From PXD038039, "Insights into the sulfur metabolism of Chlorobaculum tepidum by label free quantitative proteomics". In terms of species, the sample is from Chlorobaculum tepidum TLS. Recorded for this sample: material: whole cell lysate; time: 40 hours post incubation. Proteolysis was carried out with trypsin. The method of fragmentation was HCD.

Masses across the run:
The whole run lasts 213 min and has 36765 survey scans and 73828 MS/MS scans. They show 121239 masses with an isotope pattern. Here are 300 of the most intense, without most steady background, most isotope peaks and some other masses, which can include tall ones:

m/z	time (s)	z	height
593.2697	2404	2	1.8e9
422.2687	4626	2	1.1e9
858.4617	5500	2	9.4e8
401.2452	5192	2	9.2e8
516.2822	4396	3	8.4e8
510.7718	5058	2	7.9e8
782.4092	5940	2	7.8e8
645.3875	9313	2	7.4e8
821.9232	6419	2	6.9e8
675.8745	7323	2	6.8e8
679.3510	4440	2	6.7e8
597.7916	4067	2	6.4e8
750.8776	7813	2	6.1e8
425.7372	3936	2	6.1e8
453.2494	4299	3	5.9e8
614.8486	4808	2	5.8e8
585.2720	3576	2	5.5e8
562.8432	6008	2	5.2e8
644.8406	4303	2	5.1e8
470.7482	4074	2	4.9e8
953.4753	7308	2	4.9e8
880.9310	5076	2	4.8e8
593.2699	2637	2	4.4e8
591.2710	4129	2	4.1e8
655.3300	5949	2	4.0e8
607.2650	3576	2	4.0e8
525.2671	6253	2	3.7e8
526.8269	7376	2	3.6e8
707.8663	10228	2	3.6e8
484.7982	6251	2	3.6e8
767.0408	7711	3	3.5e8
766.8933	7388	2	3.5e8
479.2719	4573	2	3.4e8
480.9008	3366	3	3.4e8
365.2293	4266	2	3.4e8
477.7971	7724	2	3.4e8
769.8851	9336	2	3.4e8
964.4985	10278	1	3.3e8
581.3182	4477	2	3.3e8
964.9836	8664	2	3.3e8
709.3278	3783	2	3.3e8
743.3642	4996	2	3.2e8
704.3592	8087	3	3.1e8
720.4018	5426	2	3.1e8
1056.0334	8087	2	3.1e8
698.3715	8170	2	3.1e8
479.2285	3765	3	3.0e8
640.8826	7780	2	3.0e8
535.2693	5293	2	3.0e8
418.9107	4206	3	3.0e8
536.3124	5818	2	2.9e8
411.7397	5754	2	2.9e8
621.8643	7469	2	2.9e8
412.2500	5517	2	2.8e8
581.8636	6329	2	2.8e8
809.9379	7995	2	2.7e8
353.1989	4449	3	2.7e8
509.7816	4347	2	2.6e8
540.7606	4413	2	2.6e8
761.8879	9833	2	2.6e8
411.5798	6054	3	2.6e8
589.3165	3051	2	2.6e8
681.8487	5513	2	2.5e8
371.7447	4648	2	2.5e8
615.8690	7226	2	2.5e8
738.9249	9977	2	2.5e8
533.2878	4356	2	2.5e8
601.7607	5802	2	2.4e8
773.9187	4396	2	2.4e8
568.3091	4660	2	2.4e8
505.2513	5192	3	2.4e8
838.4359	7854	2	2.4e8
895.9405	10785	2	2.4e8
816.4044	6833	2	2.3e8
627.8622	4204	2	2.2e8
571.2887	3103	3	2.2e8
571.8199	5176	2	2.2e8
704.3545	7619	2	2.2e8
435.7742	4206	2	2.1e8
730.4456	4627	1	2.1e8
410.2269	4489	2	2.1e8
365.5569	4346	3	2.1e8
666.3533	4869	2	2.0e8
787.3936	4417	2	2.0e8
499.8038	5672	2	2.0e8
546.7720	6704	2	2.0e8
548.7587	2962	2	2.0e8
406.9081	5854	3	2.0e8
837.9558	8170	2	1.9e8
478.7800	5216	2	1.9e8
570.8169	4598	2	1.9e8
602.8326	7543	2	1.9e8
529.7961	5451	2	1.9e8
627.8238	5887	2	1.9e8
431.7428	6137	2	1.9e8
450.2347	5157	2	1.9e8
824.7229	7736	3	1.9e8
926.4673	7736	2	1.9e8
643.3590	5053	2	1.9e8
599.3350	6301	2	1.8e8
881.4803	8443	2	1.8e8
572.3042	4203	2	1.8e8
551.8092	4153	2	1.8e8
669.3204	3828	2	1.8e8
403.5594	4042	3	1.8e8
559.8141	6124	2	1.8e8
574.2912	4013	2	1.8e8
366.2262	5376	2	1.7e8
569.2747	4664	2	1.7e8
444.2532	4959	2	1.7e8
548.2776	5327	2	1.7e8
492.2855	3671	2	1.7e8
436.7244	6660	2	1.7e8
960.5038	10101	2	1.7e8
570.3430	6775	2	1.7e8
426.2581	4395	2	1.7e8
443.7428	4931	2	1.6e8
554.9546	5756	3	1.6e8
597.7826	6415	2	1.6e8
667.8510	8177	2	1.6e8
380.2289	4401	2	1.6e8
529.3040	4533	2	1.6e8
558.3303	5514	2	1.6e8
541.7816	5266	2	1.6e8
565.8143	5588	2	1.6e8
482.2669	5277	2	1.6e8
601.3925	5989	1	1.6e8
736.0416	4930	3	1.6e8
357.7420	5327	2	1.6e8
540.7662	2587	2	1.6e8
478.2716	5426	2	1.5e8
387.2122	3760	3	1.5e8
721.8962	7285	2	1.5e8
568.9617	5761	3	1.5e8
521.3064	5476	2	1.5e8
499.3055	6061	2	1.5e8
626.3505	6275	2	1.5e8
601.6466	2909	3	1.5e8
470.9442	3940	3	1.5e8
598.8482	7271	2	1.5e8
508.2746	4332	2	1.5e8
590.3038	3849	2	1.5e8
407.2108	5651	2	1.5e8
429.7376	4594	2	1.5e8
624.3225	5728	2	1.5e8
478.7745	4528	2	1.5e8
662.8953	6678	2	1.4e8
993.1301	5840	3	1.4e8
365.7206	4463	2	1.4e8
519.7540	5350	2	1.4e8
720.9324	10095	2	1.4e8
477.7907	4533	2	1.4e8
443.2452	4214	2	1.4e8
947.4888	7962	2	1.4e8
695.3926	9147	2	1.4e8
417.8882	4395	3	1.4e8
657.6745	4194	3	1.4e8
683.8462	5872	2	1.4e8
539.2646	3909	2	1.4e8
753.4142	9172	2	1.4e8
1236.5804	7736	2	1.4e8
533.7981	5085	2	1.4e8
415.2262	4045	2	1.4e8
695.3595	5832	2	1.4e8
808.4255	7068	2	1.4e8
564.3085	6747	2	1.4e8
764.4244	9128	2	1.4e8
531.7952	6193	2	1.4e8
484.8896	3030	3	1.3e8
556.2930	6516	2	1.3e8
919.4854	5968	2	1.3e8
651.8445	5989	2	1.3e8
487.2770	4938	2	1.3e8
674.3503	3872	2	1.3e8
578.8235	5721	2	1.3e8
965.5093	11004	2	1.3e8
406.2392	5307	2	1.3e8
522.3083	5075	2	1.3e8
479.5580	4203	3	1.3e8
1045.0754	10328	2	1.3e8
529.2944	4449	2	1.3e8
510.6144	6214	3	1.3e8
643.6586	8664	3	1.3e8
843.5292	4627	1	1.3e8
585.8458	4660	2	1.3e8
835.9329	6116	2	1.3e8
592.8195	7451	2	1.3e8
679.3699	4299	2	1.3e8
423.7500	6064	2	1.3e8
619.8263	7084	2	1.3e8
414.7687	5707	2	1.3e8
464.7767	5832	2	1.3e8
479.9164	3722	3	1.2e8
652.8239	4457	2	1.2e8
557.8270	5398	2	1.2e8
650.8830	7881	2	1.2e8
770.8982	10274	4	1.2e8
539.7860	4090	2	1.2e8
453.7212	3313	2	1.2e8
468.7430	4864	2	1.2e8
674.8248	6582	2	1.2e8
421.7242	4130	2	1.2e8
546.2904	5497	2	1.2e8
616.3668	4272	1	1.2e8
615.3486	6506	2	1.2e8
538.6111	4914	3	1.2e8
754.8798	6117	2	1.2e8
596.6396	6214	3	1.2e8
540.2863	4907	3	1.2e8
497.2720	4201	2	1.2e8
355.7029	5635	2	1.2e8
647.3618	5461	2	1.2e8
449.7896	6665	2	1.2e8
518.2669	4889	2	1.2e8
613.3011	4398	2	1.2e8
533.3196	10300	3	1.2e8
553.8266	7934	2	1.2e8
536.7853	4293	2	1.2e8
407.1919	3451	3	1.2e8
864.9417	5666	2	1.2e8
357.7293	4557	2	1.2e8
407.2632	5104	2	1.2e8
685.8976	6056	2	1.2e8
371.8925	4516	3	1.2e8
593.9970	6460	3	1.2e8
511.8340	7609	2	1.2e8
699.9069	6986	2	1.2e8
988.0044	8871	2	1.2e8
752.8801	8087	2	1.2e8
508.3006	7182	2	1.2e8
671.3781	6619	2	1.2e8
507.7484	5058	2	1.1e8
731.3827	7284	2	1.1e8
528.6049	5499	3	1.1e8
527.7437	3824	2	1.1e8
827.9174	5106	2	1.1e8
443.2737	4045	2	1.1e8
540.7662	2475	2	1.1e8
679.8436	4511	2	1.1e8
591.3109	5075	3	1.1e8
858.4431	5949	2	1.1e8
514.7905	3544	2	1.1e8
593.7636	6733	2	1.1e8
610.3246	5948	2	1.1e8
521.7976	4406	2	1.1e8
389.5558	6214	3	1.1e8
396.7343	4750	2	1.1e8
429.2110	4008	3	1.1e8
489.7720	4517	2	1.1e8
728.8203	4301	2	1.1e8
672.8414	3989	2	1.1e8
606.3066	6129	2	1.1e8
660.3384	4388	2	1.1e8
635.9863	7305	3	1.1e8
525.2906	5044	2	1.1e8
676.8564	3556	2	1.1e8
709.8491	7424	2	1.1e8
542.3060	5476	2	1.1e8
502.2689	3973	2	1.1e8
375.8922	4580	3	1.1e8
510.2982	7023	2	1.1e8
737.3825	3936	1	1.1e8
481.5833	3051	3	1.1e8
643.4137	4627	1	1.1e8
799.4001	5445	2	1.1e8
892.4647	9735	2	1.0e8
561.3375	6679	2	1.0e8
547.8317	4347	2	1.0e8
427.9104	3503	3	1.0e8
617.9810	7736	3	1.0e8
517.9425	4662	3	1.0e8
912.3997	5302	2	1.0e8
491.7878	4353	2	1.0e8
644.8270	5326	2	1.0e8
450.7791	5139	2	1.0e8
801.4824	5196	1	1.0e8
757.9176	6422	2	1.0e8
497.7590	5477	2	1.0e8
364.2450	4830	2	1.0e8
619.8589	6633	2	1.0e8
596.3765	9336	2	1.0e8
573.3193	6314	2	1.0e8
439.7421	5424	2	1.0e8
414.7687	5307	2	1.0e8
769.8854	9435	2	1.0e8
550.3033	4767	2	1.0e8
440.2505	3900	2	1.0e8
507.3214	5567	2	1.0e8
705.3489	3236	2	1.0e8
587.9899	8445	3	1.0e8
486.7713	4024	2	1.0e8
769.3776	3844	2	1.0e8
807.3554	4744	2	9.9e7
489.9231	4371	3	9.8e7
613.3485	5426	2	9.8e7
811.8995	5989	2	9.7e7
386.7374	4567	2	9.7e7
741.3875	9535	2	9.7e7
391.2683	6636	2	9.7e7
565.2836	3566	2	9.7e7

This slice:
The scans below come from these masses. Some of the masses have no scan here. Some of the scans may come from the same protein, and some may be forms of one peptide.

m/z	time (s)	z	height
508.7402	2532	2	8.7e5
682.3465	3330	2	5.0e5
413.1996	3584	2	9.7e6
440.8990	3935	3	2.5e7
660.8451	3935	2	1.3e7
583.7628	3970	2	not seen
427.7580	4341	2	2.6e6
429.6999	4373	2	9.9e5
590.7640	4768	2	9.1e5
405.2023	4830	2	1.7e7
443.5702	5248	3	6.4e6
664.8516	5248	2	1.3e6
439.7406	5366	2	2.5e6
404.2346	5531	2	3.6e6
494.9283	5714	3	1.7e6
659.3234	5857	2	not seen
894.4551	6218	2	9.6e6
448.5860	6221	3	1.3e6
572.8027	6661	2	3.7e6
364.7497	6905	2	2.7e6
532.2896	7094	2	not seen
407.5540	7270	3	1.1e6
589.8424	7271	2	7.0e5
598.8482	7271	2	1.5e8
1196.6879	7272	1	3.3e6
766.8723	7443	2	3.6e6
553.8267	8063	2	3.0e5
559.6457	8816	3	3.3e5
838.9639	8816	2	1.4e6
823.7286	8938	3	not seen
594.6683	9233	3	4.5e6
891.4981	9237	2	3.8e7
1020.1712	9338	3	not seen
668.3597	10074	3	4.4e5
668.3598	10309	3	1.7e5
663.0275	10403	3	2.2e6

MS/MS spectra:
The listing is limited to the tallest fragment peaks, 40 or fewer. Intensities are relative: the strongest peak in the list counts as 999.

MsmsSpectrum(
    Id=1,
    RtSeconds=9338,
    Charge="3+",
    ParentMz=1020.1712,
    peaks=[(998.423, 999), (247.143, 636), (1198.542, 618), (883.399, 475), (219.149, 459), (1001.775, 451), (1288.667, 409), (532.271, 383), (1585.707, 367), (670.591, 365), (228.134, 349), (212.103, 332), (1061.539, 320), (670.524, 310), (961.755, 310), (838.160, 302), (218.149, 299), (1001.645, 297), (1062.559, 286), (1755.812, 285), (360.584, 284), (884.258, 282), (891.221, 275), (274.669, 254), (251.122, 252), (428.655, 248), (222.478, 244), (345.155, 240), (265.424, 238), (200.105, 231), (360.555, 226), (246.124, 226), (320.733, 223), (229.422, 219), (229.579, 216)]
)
Assignments: y9 at 998.423 | b2 at 247.143 | y11 at 1198.542 | y8 at 883.399 | a2 at 219.149 | b12 at 1288.667 | y5 at 532.271 | y15 at 1585.707 | int. LGG at 228.134 | b9 at 1061.539 | y2 at 218.149 | int. SWA at 345.155
Putative peptide: VFVDKQSWALGGIAASTQTVDGYMNEAAK picked at isotope +1 (prob. 90%)
Source protein: DUF4410 domain-containing protein (CT1283, Q8KCX4)

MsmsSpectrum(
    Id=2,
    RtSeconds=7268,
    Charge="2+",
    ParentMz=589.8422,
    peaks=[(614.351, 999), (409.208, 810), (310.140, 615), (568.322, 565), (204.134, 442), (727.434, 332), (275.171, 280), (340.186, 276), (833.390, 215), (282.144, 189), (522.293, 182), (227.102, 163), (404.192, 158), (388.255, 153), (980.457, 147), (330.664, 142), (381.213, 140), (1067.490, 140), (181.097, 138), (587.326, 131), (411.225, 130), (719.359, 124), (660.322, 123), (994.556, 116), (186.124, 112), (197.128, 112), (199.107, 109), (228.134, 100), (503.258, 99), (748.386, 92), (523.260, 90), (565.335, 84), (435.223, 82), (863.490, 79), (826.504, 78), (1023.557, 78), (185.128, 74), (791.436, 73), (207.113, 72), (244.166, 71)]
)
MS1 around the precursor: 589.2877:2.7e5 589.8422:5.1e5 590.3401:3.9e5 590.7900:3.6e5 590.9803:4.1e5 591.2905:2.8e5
Assignments: y6 at 614.351 | y2 at 204.134 | y7 at 727.434 | y3 at 275.171 | int. LPE at 340.186 | int. IGE[-18.0106] at 282.144 | y4 at 388.255 | int. IGE[-18.0106]V at 381.213 | int. PELA at 411.225 | y10 at 994.556 | y2-H2O at 186.124 | b6 at 565.335 | y8 at 826.504 | b2 at 185.128 | b8 at 791.436
Putative peptide: AIGE[-18.0106]VLPELAGK (prob. 85%)
Source protein: Glyceraldehyde-3-phosphate dehydrogenase (gapA, Q8KCE2)

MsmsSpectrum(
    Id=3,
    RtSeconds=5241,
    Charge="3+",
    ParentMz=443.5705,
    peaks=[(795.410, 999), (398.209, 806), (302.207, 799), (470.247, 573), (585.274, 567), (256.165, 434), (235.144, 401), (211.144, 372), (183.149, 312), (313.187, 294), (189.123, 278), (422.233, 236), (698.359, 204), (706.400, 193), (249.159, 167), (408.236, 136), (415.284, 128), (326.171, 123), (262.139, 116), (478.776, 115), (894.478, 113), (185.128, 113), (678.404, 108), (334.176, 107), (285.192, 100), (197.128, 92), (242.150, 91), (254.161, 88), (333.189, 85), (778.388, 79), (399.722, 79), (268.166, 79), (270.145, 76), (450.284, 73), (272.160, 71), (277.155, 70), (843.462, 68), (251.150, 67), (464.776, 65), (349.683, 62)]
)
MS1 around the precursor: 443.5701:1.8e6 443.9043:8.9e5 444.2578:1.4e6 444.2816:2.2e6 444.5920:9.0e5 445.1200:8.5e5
Assignments: y7 at 795.410 | y7²⁺ at 398.209 | y4 at 470.247 | y5 at 585.274 | y6 at 698.359 | int. PID at 326.171 | y8 at 894.478 | int. GIY at 334.176 | y3 at 333.189 | y7-NH3 at 778.388 | b3 at 272.160 | y6²⁺ at 349.683
Putative peptide: TGIYVPIDHASR (prob. 99%)
Source protein: Penicillin-binding protein 2 (mrdA, Q8KEW6)

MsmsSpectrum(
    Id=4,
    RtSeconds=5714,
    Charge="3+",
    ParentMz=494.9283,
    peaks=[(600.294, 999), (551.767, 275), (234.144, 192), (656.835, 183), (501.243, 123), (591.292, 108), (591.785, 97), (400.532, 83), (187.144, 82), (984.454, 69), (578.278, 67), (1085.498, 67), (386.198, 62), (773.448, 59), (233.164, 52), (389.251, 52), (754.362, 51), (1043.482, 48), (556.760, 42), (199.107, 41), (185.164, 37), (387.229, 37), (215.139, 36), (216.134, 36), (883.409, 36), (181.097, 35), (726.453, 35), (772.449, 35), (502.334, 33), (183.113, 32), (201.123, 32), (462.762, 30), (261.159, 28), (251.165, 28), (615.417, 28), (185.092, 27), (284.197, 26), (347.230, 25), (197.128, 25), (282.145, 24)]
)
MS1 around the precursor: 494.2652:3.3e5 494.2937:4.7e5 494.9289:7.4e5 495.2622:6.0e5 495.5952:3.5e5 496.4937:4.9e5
Assignments: y9²⁺ at 600.294 | y8²⁺ at 551.767 | y10²⁺ at 656.835 | y7²⁺ at 501.243 | y9-NH3²⁺ at 591.785 | y9³⁺ at 400.532 | y7-NH3 at 984.454 | y8-NH3 at 1085.498 | y5²⁺ at 386.198 | y5-NH3 at 754.362 | int. PT at 199.107 | y6-NH3 at 883.409 | int. PT-H2O at 181.097 | b3 at 284.197
Putative peptide: GLLPTTEYYNRR (prob. 90%)
Source protein: Penicillin-binding protein 2 (mrdA, Q8KEW6)

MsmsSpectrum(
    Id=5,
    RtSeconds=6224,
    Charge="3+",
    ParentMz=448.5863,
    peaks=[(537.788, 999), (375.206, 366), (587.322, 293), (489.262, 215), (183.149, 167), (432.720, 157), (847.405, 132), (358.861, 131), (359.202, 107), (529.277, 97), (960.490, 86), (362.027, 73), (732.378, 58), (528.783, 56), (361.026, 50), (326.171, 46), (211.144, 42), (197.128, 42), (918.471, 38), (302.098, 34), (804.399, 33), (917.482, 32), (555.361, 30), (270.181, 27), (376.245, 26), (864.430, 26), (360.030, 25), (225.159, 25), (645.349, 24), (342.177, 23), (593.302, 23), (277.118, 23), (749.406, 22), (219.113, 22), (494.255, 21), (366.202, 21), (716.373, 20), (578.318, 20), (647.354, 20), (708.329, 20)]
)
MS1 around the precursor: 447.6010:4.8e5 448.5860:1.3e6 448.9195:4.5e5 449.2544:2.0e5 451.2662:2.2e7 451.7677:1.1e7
Assignments: y9²⁺ at 537.788 | y6²⁺ at 375.206 | y10²⁺ at 587.322 | y8²⁺ at 489.262 | int. PL-CO at 183.149 | y7²⁺ at 432.720 | y7-NH3 at 847.405 | y9³⁺ at 358.861 | y3 at 359.202 | y9-NH3²⁺ at 529.277 | y8-NH3 at 960.490 | y6-NH3 at 732.378 | y9-H2O²⁺ at 528.783 | int. PLD at 326.171 | int. PL at 211.144 | int. VP at 197.128 | b3 at 270.181 | y7 at 864.430 | y5-NH3 at 645.349 | y3-NH3 at 342.177 | y6 at 749.406 | y6-H2O²⁺ at 366.202 | int. PLDSFR at 716.373 | y10-H2O²⁺ at 578.318
Putative peptide: AVVPLDSFRPSR (prob. 99%)
Source protein: Leucyl/phenylalanyl-tRNA--protein transferase (aat, Q8KFI0)

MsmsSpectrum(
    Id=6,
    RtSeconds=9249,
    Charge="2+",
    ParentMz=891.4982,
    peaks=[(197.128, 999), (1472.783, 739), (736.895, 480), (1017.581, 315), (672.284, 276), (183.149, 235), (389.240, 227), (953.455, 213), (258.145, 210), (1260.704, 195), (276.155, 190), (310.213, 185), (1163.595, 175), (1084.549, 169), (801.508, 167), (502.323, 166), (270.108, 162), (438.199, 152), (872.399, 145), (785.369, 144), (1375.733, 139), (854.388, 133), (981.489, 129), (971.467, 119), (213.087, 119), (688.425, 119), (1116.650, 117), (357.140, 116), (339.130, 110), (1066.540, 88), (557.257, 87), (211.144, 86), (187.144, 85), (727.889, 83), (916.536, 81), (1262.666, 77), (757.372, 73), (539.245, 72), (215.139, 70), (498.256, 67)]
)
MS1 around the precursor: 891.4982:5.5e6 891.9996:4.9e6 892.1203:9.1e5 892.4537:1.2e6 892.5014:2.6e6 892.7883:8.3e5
Assignments: b2 at 197.128 | y14 at 1472.783 | y14²⁺ at 736.895 | y9 at 1017.581 | int. PI-CO at 183.149 | y3 at 389.240 | y2-H2O at 258.145 | y12 at 1260.704 | y2 at 276.155 | b3 at 310.213 | b12-H2O at 1163.595 | y7 at 801.508 | y4 at 502.323 | int. PDG at 270.108 | y13 at 1375.733 | b10 at 981.489 | int. PD at 213.087 | y6 at 688.425 | y10 at 1116.650 | int. PDGS at 357.140 | int. PDGSVT at 557.257 | int. PI at 211.144 | y14-H2O²⁺ at 727.889 | y8 at 916.536 | b13-H2O at 1262.666
Putative peptide: VPIPDGSVTDLSVIIEK (prob. 99%)
Source protein: Glyceraldehyde-3-phosphate dehydrogenase (gapA, Q8KCE2)

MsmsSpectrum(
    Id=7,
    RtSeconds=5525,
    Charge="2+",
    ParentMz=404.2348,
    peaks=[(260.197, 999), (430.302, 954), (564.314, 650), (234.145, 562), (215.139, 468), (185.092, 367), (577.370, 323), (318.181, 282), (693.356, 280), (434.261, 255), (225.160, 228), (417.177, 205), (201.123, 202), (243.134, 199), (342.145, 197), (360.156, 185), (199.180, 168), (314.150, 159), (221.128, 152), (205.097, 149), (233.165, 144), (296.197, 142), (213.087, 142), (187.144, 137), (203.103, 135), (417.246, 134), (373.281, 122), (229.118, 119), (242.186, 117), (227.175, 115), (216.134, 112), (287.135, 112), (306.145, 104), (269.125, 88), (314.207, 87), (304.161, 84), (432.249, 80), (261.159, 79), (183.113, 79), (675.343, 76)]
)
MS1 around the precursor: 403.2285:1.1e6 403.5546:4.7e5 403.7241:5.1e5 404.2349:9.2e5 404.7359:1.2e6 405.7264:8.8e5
Assignments: y2 at 260.197 | y4 at 430.302 | y5 at 577.370 | int. FGI at 318.181 | b4-H2O at 417.177 | b3-H2O at 360.156 | b2-H2O at 213.087 | a2 at 203.103 | y3 at 373.281 | y2-H2O at 242.186 | int. TFG at 306.145
Putative peptide: ETFGIIK (prob. 99%)
Source protein: Penicillin-binding protein 2 (mrdA, Q8KEW6)

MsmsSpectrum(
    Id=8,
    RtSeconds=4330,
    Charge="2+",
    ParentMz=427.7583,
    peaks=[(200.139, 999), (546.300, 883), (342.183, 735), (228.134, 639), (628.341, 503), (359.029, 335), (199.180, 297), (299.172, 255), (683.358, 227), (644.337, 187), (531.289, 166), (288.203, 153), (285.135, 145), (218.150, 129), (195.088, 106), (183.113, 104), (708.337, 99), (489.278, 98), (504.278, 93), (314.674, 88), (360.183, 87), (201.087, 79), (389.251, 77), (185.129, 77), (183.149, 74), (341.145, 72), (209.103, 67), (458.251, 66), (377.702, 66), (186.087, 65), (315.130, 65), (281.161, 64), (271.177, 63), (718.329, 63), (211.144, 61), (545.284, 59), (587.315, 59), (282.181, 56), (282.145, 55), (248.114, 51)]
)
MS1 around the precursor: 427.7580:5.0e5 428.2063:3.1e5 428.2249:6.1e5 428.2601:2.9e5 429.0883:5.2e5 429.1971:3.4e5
Assignments: y5 at 628.341 | a2 at 199.180 | y4 at 531.289 | y2 at 288.203 | y5²⁺ at 314.674 | y2-NH3 at 271.177
Putative peptide: IIPNELR (prob. 90%)
Source protein: Penicillin-binding protein 2 (mrdA, Q8KEW6)

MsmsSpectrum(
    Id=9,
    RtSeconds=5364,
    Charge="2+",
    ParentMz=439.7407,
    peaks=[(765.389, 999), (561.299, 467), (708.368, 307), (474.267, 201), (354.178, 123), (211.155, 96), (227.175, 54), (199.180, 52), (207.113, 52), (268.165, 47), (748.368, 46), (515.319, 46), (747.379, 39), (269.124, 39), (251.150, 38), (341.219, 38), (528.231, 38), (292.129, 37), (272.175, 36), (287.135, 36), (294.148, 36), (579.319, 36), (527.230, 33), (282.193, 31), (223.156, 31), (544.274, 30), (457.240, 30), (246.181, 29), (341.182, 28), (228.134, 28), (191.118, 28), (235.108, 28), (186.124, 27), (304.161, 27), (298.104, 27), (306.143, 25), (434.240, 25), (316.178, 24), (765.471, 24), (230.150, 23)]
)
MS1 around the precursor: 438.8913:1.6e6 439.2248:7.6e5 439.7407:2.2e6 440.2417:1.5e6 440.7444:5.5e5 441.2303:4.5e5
Assignments: y7 at 765.389 | y5 at 561.299 | y6 at 708.368 | y4 at 474.267 | int. FS-CO at 207.113 | y7-NH3 at 748.368 | y7-H2O at 747.379 | int. GFS at 292.129 | y2-NH3 at 287.135 | y5-NH3 at 544.274 | y4-NH3 at 457.240 | int. FS at 235.108 | y2 at 304.161
Putative peptide: IGFSGLER (prob. 99%)
Source protein: Penicillin-binding protein 2 (mrdA, Q8KEW6)

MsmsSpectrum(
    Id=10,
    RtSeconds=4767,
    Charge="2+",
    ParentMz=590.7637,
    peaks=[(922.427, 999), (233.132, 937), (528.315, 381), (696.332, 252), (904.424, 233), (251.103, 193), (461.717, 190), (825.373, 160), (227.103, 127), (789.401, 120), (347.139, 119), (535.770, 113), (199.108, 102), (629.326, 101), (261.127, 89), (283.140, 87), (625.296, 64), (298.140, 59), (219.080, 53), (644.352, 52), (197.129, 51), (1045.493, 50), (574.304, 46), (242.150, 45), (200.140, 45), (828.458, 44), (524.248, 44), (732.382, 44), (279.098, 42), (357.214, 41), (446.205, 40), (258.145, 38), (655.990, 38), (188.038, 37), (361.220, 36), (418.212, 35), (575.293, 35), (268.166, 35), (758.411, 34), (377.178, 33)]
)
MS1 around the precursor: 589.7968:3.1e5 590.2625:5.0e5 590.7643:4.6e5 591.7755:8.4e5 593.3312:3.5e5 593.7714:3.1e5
Assignments: y3 at 377.178
Putative peptide: HGFFPM[+15.9949]ADSR (prob. 60%)
Source protein: Leucyl/phenylalanyl-tRNA--protein transferase (aat, Q8KFI0), if the peptide is right

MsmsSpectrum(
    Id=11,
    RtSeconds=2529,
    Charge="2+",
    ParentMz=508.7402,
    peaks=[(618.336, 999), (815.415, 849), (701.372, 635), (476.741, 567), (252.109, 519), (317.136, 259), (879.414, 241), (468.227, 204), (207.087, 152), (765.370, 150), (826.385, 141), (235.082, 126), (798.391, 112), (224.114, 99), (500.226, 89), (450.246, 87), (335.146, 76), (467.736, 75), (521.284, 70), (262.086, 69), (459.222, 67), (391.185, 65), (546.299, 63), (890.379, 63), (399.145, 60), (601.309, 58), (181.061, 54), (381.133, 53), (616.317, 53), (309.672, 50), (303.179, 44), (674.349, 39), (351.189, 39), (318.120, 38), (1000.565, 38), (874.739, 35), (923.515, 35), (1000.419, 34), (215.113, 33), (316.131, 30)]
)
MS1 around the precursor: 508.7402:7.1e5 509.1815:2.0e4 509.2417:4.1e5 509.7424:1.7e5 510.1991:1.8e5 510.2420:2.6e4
Assignments: y6 at 618.336 | y8-CH4SO at 815.415 | y7-CH4SO at 701.372 | precursor-CH4SO²⁺ at 476.741 | b2 at 252.109 | y8 at 879.414 | y7 at 765.370 | b2-NH3 at 235.082 | a2 at 224.114 | precursor-NH3²⁺ at 500.226 | y4 at 450.246 | b3-CH4SO at 335.146 | y5 at 521.284 | int. NM[+15.9949] at 262.086 | b3 at 399.145 | y6-NH3 at 601.309 | b3-H2O at 381.133 | y6²⁺ at 309.672 | y3 at 303.179 | y2-NH3 at 215.113 | int. M[+15.9949]PA at 316.131
Putative peptide: HNM[+15.9949]PAFAGR (prob. 99%)
Source protein: DUF4410 domain-containing protein (CT1283, Q8KCX4)

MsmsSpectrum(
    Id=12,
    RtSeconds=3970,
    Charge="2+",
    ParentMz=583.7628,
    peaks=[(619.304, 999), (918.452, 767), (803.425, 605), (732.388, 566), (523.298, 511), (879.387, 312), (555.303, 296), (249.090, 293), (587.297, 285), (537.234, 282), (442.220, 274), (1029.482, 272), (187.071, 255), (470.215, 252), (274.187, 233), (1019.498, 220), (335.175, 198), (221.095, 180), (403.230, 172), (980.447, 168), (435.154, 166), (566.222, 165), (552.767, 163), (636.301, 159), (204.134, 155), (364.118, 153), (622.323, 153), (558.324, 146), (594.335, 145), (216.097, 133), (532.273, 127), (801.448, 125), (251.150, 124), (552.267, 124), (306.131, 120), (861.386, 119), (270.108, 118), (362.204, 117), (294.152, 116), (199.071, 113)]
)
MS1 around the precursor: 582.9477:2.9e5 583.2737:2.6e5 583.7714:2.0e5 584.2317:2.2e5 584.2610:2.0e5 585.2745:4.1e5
Assignments: y8 at 879.387 | y5 at 537.234 | y3 at 335.175 | y6 at 636.301 | y2 at 204.134
Putative peptide: WTNEVSDMGK (prob. 90%)
Source protein: CDP-diacylglycerol--glycerol-3-phosphate 3-phosphatidyltransferase (CT1663, Q8KBW9)
Probable co-eluting peptide: M[+15.9949]TDALSEEVR (2+), giving b2 at 249.090 | y2 at 274.187 | b3 at 364.118 | y3 at 403.230 | b4 at 435.154 | y4 at 532.273 | y5 at 619.304 | y6 at 732.388 | y7 at 803.425 | y8 at 918.452 | y9 at 1019.498

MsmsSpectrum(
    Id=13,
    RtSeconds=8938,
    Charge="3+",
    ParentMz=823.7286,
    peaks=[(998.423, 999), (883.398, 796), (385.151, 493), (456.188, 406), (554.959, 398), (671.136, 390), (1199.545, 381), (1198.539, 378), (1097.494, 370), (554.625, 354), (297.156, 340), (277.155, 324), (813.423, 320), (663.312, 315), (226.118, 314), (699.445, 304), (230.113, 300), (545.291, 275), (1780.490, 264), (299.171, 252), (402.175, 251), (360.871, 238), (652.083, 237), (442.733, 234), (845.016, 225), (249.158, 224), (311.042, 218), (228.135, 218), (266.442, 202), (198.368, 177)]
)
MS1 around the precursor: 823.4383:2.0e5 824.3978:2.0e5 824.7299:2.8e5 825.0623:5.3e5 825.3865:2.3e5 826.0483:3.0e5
Assignments: y9 at 998.423 | y8 at 883.398 | b3-NH3 at 385.151 | b4-NH3 at 456.188 | y11 isotope at 1199.545 | y11 at 1198.539 | y10 at 1097.494 | b8 at 813.423 | y6 at 663.312 | int. TQ at 230.113 | int. ALGG at 299.171 | b3 at 402.175 | int. LGG at 228.135
Putative peptide: QSWALGGIAASTQTVDGYMNEAAK (prob. 90%)
Source protein: DUF4410 domain-containing protein (CT1283, Q8KCX4)

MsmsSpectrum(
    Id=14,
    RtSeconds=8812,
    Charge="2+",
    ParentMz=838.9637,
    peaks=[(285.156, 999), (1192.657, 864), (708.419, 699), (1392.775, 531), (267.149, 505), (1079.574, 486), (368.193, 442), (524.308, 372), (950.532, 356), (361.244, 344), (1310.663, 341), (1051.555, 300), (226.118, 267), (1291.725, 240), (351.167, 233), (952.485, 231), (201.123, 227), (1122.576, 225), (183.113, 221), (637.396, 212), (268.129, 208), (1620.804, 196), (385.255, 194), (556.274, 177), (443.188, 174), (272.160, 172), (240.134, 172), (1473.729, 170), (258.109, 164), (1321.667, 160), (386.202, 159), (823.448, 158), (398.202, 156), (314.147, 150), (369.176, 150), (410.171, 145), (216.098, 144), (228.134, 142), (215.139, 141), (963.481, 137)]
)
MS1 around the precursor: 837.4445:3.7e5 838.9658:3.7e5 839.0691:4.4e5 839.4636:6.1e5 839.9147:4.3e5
Assignments: b3 at 285.156 | y10 at 1192.657 | y12 at 1392.775 | b3-H2O at 267.149 | y9 at 1079.574 | b4-H2O at 368.193 | y4 at 524.308 | y8 at 950.532 | y3 at 361.244 | y11 at 1291.725 | int. TV at 201.123 | int. TV-H2O at 183.113 | y5 at 637.396 | b3-NH3 at 268.129 | int. ENQA at 443.188 | int. GIT at 272.160 | b4 at 386.202 | int. NQA at 314.147 | b4-NH3 at 369.176 | int. IT at 215.139
Putative peptide: NGITVLENQALYTLK (prob. 99%)
Source protein: Penicillin-binding protein 2 (mrdA, Q8KEW6)

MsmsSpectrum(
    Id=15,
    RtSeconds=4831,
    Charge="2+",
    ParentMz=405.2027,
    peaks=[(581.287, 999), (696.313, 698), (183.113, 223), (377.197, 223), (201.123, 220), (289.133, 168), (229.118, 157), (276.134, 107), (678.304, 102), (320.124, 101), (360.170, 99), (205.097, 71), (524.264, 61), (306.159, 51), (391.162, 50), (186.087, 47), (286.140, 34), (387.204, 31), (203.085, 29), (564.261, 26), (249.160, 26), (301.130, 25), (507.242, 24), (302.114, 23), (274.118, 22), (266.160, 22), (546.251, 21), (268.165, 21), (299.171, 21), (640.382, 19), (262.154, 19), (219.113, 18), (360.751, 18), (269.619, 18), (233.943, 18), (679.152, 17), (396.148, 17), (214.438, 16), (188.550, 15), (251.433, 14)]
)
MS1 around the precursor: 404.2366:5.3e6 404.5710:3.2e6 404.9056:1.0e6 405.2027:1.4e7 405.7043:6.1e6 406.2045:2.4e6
Assignments: y5 at 581.287 | y6 at 696.313 | y3 at 377.197 | a2 at 201.123 | y2-NH3 at 289.133 | b2 at 229.118 | int. GFA at 276.134 | y6-H2O at 678.304 | int. DGF at 320.124 | y3-NH3 at 360.170 | int. GF at 205.097 | y4 at 524.264 | y2 at 306.159 | int. DGFA at 391.162 | b3 at 286.140 | int. AM at 203.085 | y5-NH3 at 564.261 | y4-NH3 at 507.242 | int. FA at 219.113
Putative peptide: LDGFAMR (prob. 99%)
Source protein: Glyceraldehyde-3-phosphate dehydrogenase (gapA, Q8KCE2)

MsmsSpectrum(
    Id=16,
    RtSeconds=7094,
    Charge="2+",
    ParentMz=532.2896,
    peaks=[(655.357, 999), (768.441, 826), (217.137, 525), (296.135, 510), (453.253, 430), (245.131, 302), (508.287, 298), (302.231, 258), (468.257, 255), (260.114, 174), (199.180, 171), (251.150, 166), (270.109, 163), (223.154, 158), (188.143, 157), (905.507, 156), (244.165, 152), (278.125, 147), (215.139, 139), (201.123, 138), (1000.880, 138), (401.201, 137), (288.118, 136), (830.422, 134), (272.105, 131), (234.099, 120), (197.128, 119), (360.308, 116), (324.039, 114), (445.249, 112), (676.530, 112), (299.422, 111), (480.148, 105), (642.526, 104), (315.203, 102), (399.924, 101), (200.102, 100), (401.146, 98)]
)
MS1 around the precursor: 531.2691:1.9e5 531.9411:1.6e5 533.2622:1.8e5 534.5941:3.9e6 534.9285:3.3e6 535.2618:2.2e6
Assignments: y5 at 655.357 | y6 at 768.441 | b3 at 296.135 | y7²⁺ at 453.253 | y4 at 508.287 | int. HL at 251.150 | int. HL-CO at 223.154 | y7 at 905.507 | b3-H2O at 278.125
Putative peptide: GTHLFGYLR (prob. 98%)
Source protein: Penicillin-binding protein 2 (mrdA, Q8KEW6)

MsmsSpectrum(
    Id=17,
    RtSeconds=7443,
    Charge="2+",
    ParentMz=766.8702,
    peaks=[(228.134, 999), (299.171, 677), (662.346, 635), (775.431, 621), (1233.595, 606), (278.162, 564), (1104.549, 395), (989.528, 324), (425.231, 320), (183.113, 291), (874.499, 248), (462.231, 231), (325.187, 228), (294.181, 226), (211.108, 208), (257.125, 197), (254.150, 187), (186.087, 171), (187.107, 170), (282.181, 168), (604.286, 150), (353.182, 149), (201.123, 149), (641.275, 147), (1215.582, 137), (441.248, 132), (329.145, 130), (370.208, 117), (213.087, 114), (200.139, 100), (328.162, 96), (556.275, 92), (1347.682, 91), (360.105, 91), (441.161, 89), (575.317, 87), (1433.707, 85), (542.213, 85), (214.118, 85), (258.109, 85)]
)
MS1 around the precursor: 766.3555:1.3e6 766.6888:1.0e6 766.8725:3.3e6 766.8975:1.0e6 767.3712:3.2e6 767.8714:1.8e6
Assignments: no assignments
Putative peptide: no confident match
Some peaks fit a peptide that may have been co-isolated: VSIEDDVISISAER (2+), giving b2 at 187.107 | y4 at 462.231 | y5 at 575.317 | y6 at 662.346 | y7 at 775.431 | y8 at 874.499 | y9 at 989.528 | y10 at 1104.549 | y11 at 1233.595 | y13 at 1433.707

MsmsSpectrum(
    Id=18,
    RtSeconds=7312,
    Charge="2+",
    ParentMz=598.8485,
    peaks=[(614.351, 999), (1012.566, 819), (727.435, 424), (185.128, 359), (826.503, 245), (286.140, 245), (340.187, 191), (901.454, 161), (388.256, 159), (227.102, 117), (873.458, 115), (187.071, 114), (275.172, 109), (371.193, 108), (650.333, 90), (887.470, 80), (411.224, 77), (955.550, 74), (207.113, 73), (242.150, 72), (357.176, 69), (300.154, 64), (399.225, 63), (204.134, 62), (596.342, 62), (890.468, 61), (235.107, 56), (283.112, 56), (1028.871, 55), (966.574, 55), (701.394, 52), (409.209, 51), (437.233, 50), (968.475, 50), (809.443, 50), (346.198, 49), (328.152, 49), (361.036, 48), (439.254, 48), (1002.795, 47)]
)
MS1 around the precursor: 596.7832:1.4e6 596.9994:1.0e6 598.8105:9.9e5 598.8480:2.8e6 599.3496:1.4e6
Compared with scan 2, the neutral mass is about 18.01 Da heavier. Shared peaks include that scan's b2, y2, y3, y4, y6, y7 and y8. Shifted by that mass: scan 2's b8 to 809.443, y10 to 1012.566.
Assignments: y6 at 614.351 | y10 at 1012.566 | y7 at 727.435 | b2 at 185.128 | y8 at 826.503 | int. GEV at 286.140 | int. LPE at 340.187 | y4 at 388.256 | int. PE at 227.102 | int. GE at 187.071 | y3 at 275.172 | b4 at 371.193 | int. PELA at 411.224 | y9 at 955.550 | b3 at 242.150 | int. IGE at 300.154 | int. IGEV at 399.225 | y2 at 204.134 | y6-H2O at 596.342 | b8 at 809.443 | int. EVLP at 439.254
Putative peptide: AIGEVLPELAGK (prob. 99%)
Source protein: Glyceraldehyde-3-phosphate dehydrogenase (gapA, Q8KCE2)

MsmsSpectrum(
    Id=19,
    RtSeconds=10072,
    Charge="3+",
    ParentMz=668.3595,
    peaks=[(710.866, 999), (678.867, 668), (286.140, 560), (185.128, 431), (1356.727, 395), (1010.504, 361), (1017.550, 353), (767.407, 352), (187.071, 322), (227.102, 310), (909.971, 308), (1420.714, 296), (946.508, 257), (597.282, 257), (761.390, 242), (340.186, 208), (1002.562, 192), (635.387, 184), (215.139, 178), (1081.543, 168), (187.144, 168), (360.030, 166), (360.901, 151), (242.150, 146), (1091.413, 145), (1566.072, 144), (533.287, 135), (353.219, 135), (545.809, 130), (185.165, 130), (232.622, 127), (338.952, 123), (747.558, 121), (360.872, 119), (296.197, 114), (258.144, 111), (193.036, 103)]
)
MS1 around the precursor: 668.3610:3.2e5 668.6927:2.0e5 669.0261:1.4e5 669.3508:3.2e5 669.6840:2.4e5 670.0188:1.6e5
Relative to scan 18, this peptide measures about 806.37 Da heavier. Shared peaks include that scan's b2 and b3. Moved by the same mass: that scan's y2 to 1010.504 (y9 here), y3 to 1081.543 (y10 here), y6 to 1420.714 (y13 here).
Assignments: y13²⁺ at 710.866 | y13-CH4SO²⁺ at 678.867 | int. GEV at 286.140 | b2 at 185.128 | y13-CH4SO at 1356.727 | y9 at 1010.504 | y10-CH4SO at 1017.550 | y14²⁺ at 767.407 | y17²⁺ at 909.971 | y13 at 1420.714 | y9-CH4SO at 946.508 | y5 at 597.282 | y7-CH4SO at 761.390 | int. LPE at 340.186 | y10 at 1081.543 | b3 at 242.150
Putative peptide: AIGEVLPELAGKLDGFAM[+15.9949]R (prob. 90%)
Source protein: Glyceraldehyde-3-phosphate dehydrogenase (gapA, Q8KCE2)

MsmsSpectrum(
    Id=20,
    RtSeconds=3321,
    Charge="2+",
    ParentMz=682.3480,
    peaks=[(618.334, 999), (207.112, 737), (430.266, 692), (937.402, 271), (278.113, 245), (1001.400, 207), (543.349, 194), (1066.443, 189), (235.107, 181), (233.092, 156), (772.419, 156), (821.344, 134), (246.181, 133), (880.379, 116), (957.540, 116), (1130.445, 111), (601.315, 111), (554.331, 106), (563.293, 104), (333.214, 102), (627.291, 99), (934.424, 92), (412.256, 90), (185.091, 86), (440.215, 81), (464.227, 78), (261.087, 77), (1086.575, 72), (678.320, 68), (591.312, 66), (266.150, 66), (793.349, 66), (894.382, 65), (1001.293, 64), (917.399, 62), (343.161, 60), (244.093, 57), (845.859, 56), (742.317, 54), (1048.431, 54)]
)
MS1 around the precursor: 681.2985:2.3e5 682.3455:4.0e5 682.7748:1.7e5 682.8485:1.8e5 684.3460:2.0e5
Assignments: y4 at 430.266 | b2 at 278.113 | y5 at 543.349 | y7 at 772.419 | b7 at 821.344 | y2 at 246.181 | y9 at 957.540 | y3 at 333.214 | b8 at 934.424 | y4-H2O at 412.256 | int. NDIP at 440.215 | b2-NH3 at 261.087 | y10 at 1086.575 | a7 at 793.349 | b8-NH3 at 917.399 | int. NDI at 343.161
Putative peptide: YNEGKNDIPSVK (prob. 99%)
Source protein: Penicillin-binding protein 2 (mrdA, Q8KEW6)
Probable co-eluting peptide: SFEGSDDYAAM[+15.9949]R (2+), giving b2 at 235.107 | y4 at 464.227 | y5 at 627.291 | y6 at 742.317 | y9 at 1001.400 | y10 at 1130.445

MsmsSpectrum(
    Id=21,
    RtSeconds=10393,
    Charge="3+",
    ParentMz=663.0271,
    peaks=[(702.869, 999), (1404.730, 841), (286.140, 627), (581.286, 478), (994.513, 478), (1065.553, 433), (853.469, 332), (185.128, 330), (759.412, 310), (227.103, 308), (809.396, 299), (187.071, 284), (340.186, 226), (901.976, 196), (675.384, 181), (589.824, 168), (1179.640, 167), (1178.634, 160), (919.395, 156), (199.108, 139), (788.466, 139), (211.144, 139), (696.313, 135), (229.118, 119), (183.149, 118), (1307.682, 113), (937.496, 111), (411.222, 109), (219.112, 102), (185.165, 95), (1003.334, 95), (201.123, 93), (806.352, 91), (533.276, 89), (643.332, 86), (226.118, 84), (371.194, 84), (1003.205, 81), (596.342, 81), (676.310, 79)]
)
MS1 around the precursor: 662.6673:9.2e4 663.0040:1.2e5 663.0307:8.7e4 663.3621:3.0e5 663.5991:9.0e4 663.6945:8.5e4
Relative to scan 19, the neutral mass is about 16.00 Da lighter. Recurring here: scan 19's b2. Moved by the same mass, divided by the ion's charge: that scan's y5 to 581.286, y9 to 994.513, y10 to 1065.553, y13 to 1404.730, y13²⁺ to 702.869.
Assignments: y13²⁺ at 702.869 | y13 at 1404.730 | int. GEV at 286.140 | y5 at 581.286 | y9 at 994.513 | y10 at 1065.553 | b2 at 185.128 | y14²⁺ at 759.412 | int. PE at 227.103 | y7 at 809.396 | int. GE at 187.071 | int. LPE at 340.186 | y17²⁺ at 901.976 | y11²⁺ at 589.824 | y11 isotope at 1179.640 | y11 at 1178.634 | int. PE-CO at 199.108 | int. LP at 211.144 | y6 at 696.313 | int. EV at 229.118 | int. LP-CO at 183.149 | y12 at 1307.682 | y8 at 937.496 | int. PELA at 411.222 | int. FA at 219.112 | int. EV-CO at 201.123 | y10²⁺ at 533.276 | b4 at 371.194 | int. PELAGK at 596.342
Putative peptide: AIGEVLPELAGKLDGFAMR (prob. 99%)
Source protein: Glyceraldehyde-3-phosphate dehydrogenase (gapA, Q8KCE2)

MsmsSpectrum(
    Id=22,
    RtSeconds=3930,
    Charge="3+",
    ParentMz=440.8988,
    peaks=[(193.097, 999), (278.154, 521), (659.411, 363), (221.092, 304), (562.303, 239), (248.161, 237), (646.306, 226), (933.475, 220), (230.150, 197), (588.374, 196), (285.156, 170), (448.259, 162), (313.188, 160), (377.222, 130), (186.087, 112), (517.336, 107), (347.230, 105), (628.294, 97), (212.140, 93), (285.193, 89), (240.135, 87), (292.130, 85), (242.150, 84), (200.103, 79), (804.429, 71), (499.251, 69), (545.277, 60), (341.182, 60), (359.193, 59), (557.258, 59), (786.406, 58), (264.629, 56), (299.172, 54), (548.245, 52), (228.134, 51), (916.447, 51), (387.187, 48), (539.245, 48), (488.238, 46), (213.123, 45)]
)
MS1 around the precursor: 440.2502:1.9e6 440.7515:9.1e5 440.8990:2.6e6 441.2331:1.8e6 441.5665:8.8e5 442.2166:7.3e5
Assignments: y2 at 278.154 | y5 at 562.303 | b6 at 646.306 | y8 at 933.475 | int. NAV at 285.156 | y4 at 448.259 | y3 at 377.222 | b6-H2O at 628.294 | y7 at 804.429 | b5-H2O at 499.251 | y5-NH3 at 545.277 | int. TKE-H2O at 341.182 | int. TKE at 359.193 | int. INA at 299.172 | y8-NH3 at 916.447 | int. KEE at 387.187 | int. TKEE at 488.238
Putative peptide: SATKEEINAVMK (prob. 99%)
Source protein: Glyceraldehyde-3-phosphate dehydrogenase (gapA, Q8KCE2)
Probable co-eluting peptide: GYAAGLVTK (2+), giving b2 at 221.092 | y2 at 248.161 | b3 at 292.130 | y3 at 347.230 | y5 at 517.336 | y6 at 588.374 | y7 at 659.411

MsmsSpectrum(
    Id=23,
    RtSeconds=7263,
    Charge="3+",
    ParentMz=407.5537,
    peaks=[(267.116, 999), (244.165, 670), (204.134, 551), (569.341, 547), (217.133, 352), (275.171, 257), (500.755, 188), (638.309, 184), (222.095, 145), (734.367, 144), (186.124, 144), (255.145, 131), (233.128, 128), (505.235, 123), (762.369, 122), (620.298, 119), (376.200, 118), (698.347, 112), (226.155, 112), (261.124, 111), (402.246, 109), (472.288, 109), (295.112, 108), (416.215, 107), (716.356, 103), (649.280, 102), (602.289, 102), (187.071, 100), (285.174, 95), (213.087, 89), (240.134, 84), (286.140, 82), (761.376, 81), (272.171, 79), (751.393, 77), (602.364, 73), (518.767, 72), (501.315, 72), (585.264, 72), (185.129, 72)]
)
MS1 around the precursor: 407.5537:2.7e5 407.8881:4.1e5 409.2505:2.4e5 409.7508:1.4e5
Assignments: y2 at 204.134 | y3 at 275.171 | y6 at 638.309 | y7-NH3 at 734.367 | y2-H2O at 186.124 | y6-H2O at 620.298 | y7²⁺ at 376.200 | int. GEV at 286.140 | y7 at 751.393 | y10²⁺ at 518.767 | b2 at 185.129
Putative peptide: AIGEVLPELAGK and an aluminium ion in place of three protons (+23.958 Da), position not fixed by the fragments (prob. 40%)
Source protein: Glyceraldehyde-3-phosphate dehydrogenase (gapA, Q8KCE2), if the peptide is right

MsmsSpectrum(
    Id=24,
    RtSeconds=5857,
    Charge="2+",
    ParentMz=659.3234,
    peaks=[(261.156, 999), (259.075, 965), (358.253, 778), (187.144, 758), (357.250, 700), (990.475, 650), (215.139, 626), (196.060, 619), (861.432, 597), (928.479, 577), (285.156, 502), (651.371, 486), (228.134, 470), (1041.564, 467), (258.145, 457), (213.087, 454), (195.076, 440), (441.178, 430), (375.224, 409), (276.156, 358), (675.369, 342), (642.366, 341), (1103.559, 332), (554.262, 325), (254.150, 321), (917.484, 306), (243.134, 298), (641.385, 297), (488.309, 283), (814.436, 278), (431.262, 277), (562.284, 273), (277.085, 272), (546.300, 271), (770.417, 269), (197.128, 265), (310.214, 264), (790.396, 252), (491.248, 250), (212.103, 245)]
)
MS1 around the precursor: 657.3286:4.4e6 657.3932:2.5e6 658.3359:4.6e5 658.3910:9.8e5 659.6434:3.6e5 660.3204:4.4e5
Assignments: b2-H2O at 259.075 | y7 at 928.479 | y5 at 651.371 | y8 at 1041.564 | y2-H2O at 258.145 | b2-CH4SO at 213.087 | int. NYY at 441.178 | y3 at 375.224 | y2 at 276.156 | int. INYY at 554.262 | y4 at 488.309 | y6 at 814.436 | b2 at 277.085
Putative peptide: EM[+15.9949]INYYLVEK (prob. 99%)
Source protein: Penicillin-binding protein 2 (mrdA, Q8KEW6)

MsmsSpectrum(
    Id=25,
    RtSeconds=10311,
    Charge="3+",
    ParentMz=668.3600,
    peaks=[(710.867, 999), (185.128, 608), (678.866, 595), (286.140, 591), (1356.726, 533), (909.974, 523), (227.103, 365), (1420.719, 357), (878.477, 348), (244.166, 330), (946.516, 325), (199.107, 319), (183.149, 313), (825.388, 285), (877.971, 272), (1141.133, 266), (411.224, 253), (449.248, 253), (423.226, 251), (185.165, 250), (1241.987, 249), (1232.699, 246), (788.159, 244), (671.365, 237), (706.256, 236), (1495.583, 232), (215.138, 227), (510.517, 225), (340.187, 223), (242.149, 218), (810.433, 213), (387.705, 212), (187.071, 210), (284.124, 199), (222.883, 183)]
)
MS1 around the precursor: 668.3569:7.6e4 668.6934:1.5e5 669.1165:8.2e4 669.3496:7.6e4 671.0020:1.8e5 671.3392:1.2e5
Same precursor as scan 19, but 4 min later. Shared peaks include that scan's b2, b3, y13, y13²⁺ and y17²⁺.
Assignments: y13²⁺ at 710.867 | b2 at 185.128 | y13-CH4SO²⁺ at 678.866 | int. GEV at 286.140 | y13-CH4SO at 1356.726 | y17²⁺ at 909.974 | y13 at 1420.719 | y17-CH4SO²⁺ isotope at 878.477 | y7 at 825.388 | y17-CH4SO²⁺ at 877.971 | int. PELA at 411.224 | int. LPE at 340.187 | b3 at 242.149
Putative peptide: AIGEVLPELAGKLDGFAM[+15.9949]R (prob. 60%)
Source protein: Glyceraldehyde-3-phosphate dehydrogenase (gapA, Q8KCE2), if the peptide is right

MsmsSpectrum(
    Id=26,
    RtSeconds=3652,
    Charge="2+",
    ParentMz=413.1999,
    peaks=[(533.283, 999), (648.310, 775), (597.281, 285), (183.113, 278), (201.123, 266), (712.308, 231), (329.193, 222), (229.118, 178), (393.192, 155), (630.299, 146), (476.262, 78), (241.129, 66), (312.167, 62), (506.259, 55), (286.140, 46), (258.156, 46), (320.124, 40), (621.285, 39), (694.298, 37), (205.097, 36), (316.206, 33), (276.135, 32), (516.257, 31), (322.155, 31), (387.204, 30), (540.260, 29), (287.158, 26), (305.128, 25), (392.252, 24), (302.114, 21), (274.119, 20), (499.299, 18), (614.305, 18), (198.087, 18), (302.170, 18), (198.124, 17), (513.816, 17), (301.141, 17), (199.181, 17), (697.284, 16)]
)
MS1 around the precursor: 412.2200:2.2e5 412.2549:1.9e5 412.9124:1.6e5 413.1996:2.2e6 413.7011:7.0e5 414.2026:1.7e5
Compared with scan 15, this peptide measures about 15.99 Da heavier. Shared peaks include scan 15's b2 and b3. Moved by the same mass: scan 15's y2 to 322.155, y3 to 393.192, y4 to 540.260, y5 to 597.281, y6 to 712.308.
Assignments: y5-CH4SO at 533.283 | y6-CH4SO at 648.310 | y5 at 597.281 | a2 at 201.123 | y6 at 712.308 | y3-CH4SO at 329.193 | b2 at 229.118 | y3 at 393.192 | y4-CH4SO at 476.262 | b3 at 286.140 | y2-CH4SO at 258.156 | int. DGF at 320.124 | y6-H2O at 694.298 | int. GFA at 276.135 | y2 at 322.155 | y4 at 540.260 | y2-NH3 at 305.128
Putative peptide: LDGFAM[+15.9949]R (prob. 99%)
Source protein: Glyceraldehyde-3-phosphate dehydrogenase (gapA, Q8KCE2)

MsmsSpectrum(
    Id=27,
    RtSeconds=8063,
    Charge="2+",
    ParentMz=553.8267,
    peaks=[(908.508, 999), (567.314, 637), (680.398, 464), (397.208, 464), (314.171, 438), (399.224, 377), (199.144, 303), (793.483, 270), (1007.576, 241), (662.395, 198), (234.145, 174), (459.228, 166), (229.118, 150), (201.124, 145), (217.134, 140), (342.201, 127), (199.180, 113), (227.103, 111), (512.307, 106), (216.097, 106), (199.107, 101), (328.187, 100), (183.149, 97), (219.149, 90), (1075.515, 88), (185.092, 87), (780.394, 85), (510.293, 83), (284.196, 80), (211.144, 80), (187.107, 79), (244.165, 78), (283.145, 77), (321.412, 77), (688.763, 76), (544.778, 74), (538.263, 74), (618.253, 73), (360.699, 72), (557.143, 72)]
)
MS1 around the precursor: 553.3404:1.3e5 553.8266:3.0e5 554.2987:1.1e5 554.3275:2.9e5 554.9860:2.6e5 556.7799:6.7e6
Assignments: y8 at 908.508 | y5 at 567.314 | y6 at 680.398 | y3 at 397.208 | b3 at 314.171 | int. DLLG at 399.224 | b2 at 199.144 | y7 at 793.483 | y9 at 1007.576 | y2 at 234.145 | int. DL at 229.118 | int. DL-CO at 201.124 | int. DLL at 342.201 | int. VDL at 328.187 | y4 at 510.293 | int. LLG at 284.196
Putative peptide: VVDLLGIYSK (prob. 99%)
Source protein: Glyceraldehyde-3-phosphate dehydrogenase (gapA, Q8KCE2)

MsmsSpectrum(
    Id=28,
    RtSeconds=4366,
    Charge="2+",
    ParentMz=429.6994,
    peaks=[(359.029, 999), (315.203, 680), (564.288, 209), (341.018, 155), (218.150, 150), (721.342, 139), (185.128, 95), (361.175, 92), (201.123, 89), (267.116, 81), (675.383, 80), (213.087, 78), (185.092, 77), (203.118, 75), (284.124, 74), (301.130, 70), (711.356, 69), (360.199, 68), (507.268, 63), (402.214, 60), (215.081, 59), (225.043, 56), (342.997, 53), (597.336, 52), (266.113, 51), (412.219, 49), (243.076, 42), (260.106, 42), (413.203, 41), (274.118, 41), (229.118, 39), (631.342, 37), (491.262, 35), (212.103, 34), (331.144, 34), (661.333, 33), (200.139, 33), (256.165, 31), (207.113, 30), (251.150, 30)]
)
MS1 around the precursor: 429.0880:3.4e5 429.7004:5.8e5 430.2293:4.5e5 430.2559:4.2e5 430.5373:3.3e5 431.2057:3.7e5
Assignments: y5 at 564.288 | a2 at 267.116 | y6 at 711.356 | y3 at 360.199 | y4 at 507.268
Putative peptide: M[+15.9949]FGFGQR (prob. 90%)
Source protein: Penicillin-binding protein 2 (mrdA, Q8KEW6)

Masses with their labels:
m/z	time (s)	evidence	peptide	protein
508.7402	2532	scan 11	HNM[+15.9949]PAFAGR	DUF4410 domain-containing protein (Q8KCX4)
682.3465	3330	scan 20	YNEGKNDIPSVK	mrdA
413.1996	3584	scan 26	LDGFAM[+15.9949]R	gapA
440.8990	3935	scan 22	SATKEEINAVMK	gapA
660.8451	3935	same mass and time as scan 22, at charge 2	SATKEEINAVMK	gapA
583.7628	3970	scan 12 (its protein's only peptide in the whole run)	WTNEVSDMGK	CDP-diacylglycerol--glycerol-3-phosphate 3-phosphatidyltransferase (Q8KBW9) (rests on one peptide)
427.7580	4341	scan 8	IIPNELR	mrdA
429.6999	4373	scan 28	M[+15.9949]FGFGQR	mrdA
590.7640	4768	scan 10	HGFFPM[+15.9949]ADSR (uncertain)	aat, if the peptide is right
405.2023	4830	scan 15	LDGFAMR	gapA
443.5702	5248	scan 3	TGIYVPIDHASR	mrdA
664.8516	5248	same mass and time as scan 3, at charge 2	TGIYVPIDHASR	mrdA
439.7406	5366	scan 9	IGFSGLER	mrdA
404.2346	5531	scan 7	ETFGIIK	mrdA
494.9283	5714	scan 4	GLLPTTEYYNRR	mrdA
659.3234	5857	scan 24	EM[+15.9949]INYYLVEK	mrdA
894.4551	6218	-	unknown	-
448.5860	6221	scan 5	AVVPLDSFRPSR	aat
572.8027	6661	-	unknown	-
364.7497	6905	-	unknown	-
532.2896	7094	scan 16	GTHLFGYLR	mrdA
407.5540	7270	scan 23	AIGEVLPELAGK, carrying an aluminium ion in place of three protons (+23.958 Da) at an undetermined site (only a guess)	gapA, if the peptide is right
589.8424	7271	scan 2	AIGE[-18.0106]VLPELAGK	gapA
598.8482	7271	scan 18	AIGEVLPELAGK	gapA
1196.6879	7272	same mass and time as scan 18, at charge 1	AIGEVLPELAGK	gapA
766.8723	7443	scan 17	unknown	-
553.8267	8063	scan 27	VVDLLGIYSK	gapA
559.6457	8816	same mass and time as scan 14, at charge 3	NGITVLENQALYTLK	mrdA
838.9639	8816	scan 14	NGITVLENQALYTLK	mrdA
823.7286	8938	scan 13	QSWALGGIAASTQTVDGYMNEAAK	DUF4410 domain-containing protein (Q8KCX4)
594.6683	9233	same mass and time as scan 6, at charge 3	VPIPDGSVTDLSVIIEK	gapA
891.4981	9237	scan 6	VPIPDGSVTDLSVIIEK	gapA
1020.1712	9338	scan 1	VFVDKQSWALGGIAASTQTVDGYMNEAAK picked at isotope +1	DUF4410 domain-containing protein (Q8KCX4)
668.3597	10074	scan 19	AIGEVLPELAGKLDGFAM[+15.9949]R	gapA
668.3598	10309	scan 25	AIGEVLPELAGKLDGFAM[+15.9949]R (uncertain)	gapA, if the peptide is right
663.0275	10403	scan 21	AIGEVLPELAGKLDGFAMR	gapA

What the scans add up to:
- Scans 1, 11 and 13: 3 peptides of DUF4410 domain-containing protein (CT1283, Q8KCX4). These scans cover residues 52-60 and 136-164 of its 189 residues.
- Scans 2, 6, 15, 18, 19, 21, 22, 26 and 27: 6 peptides of Glyceraldehyde-3-phosphate dehydrogenase (gapA, Q8KCE2). These scans cover residues 216-263 and 323-332 of its 334 residues. Scans 23 and 25 may belong here too.
- Scans 3, 4, 7, 8, 9, 14, 16, 20, 24 and 28: 10 peptides of Penicillin-binding protein 2 (mrdA, Q8KEW6). These scans cover residues 60-81, 155-163, 184-191, 218-229, 393-399, 410-421, 476-487, 494-500 and 573-582 of its 631 residues.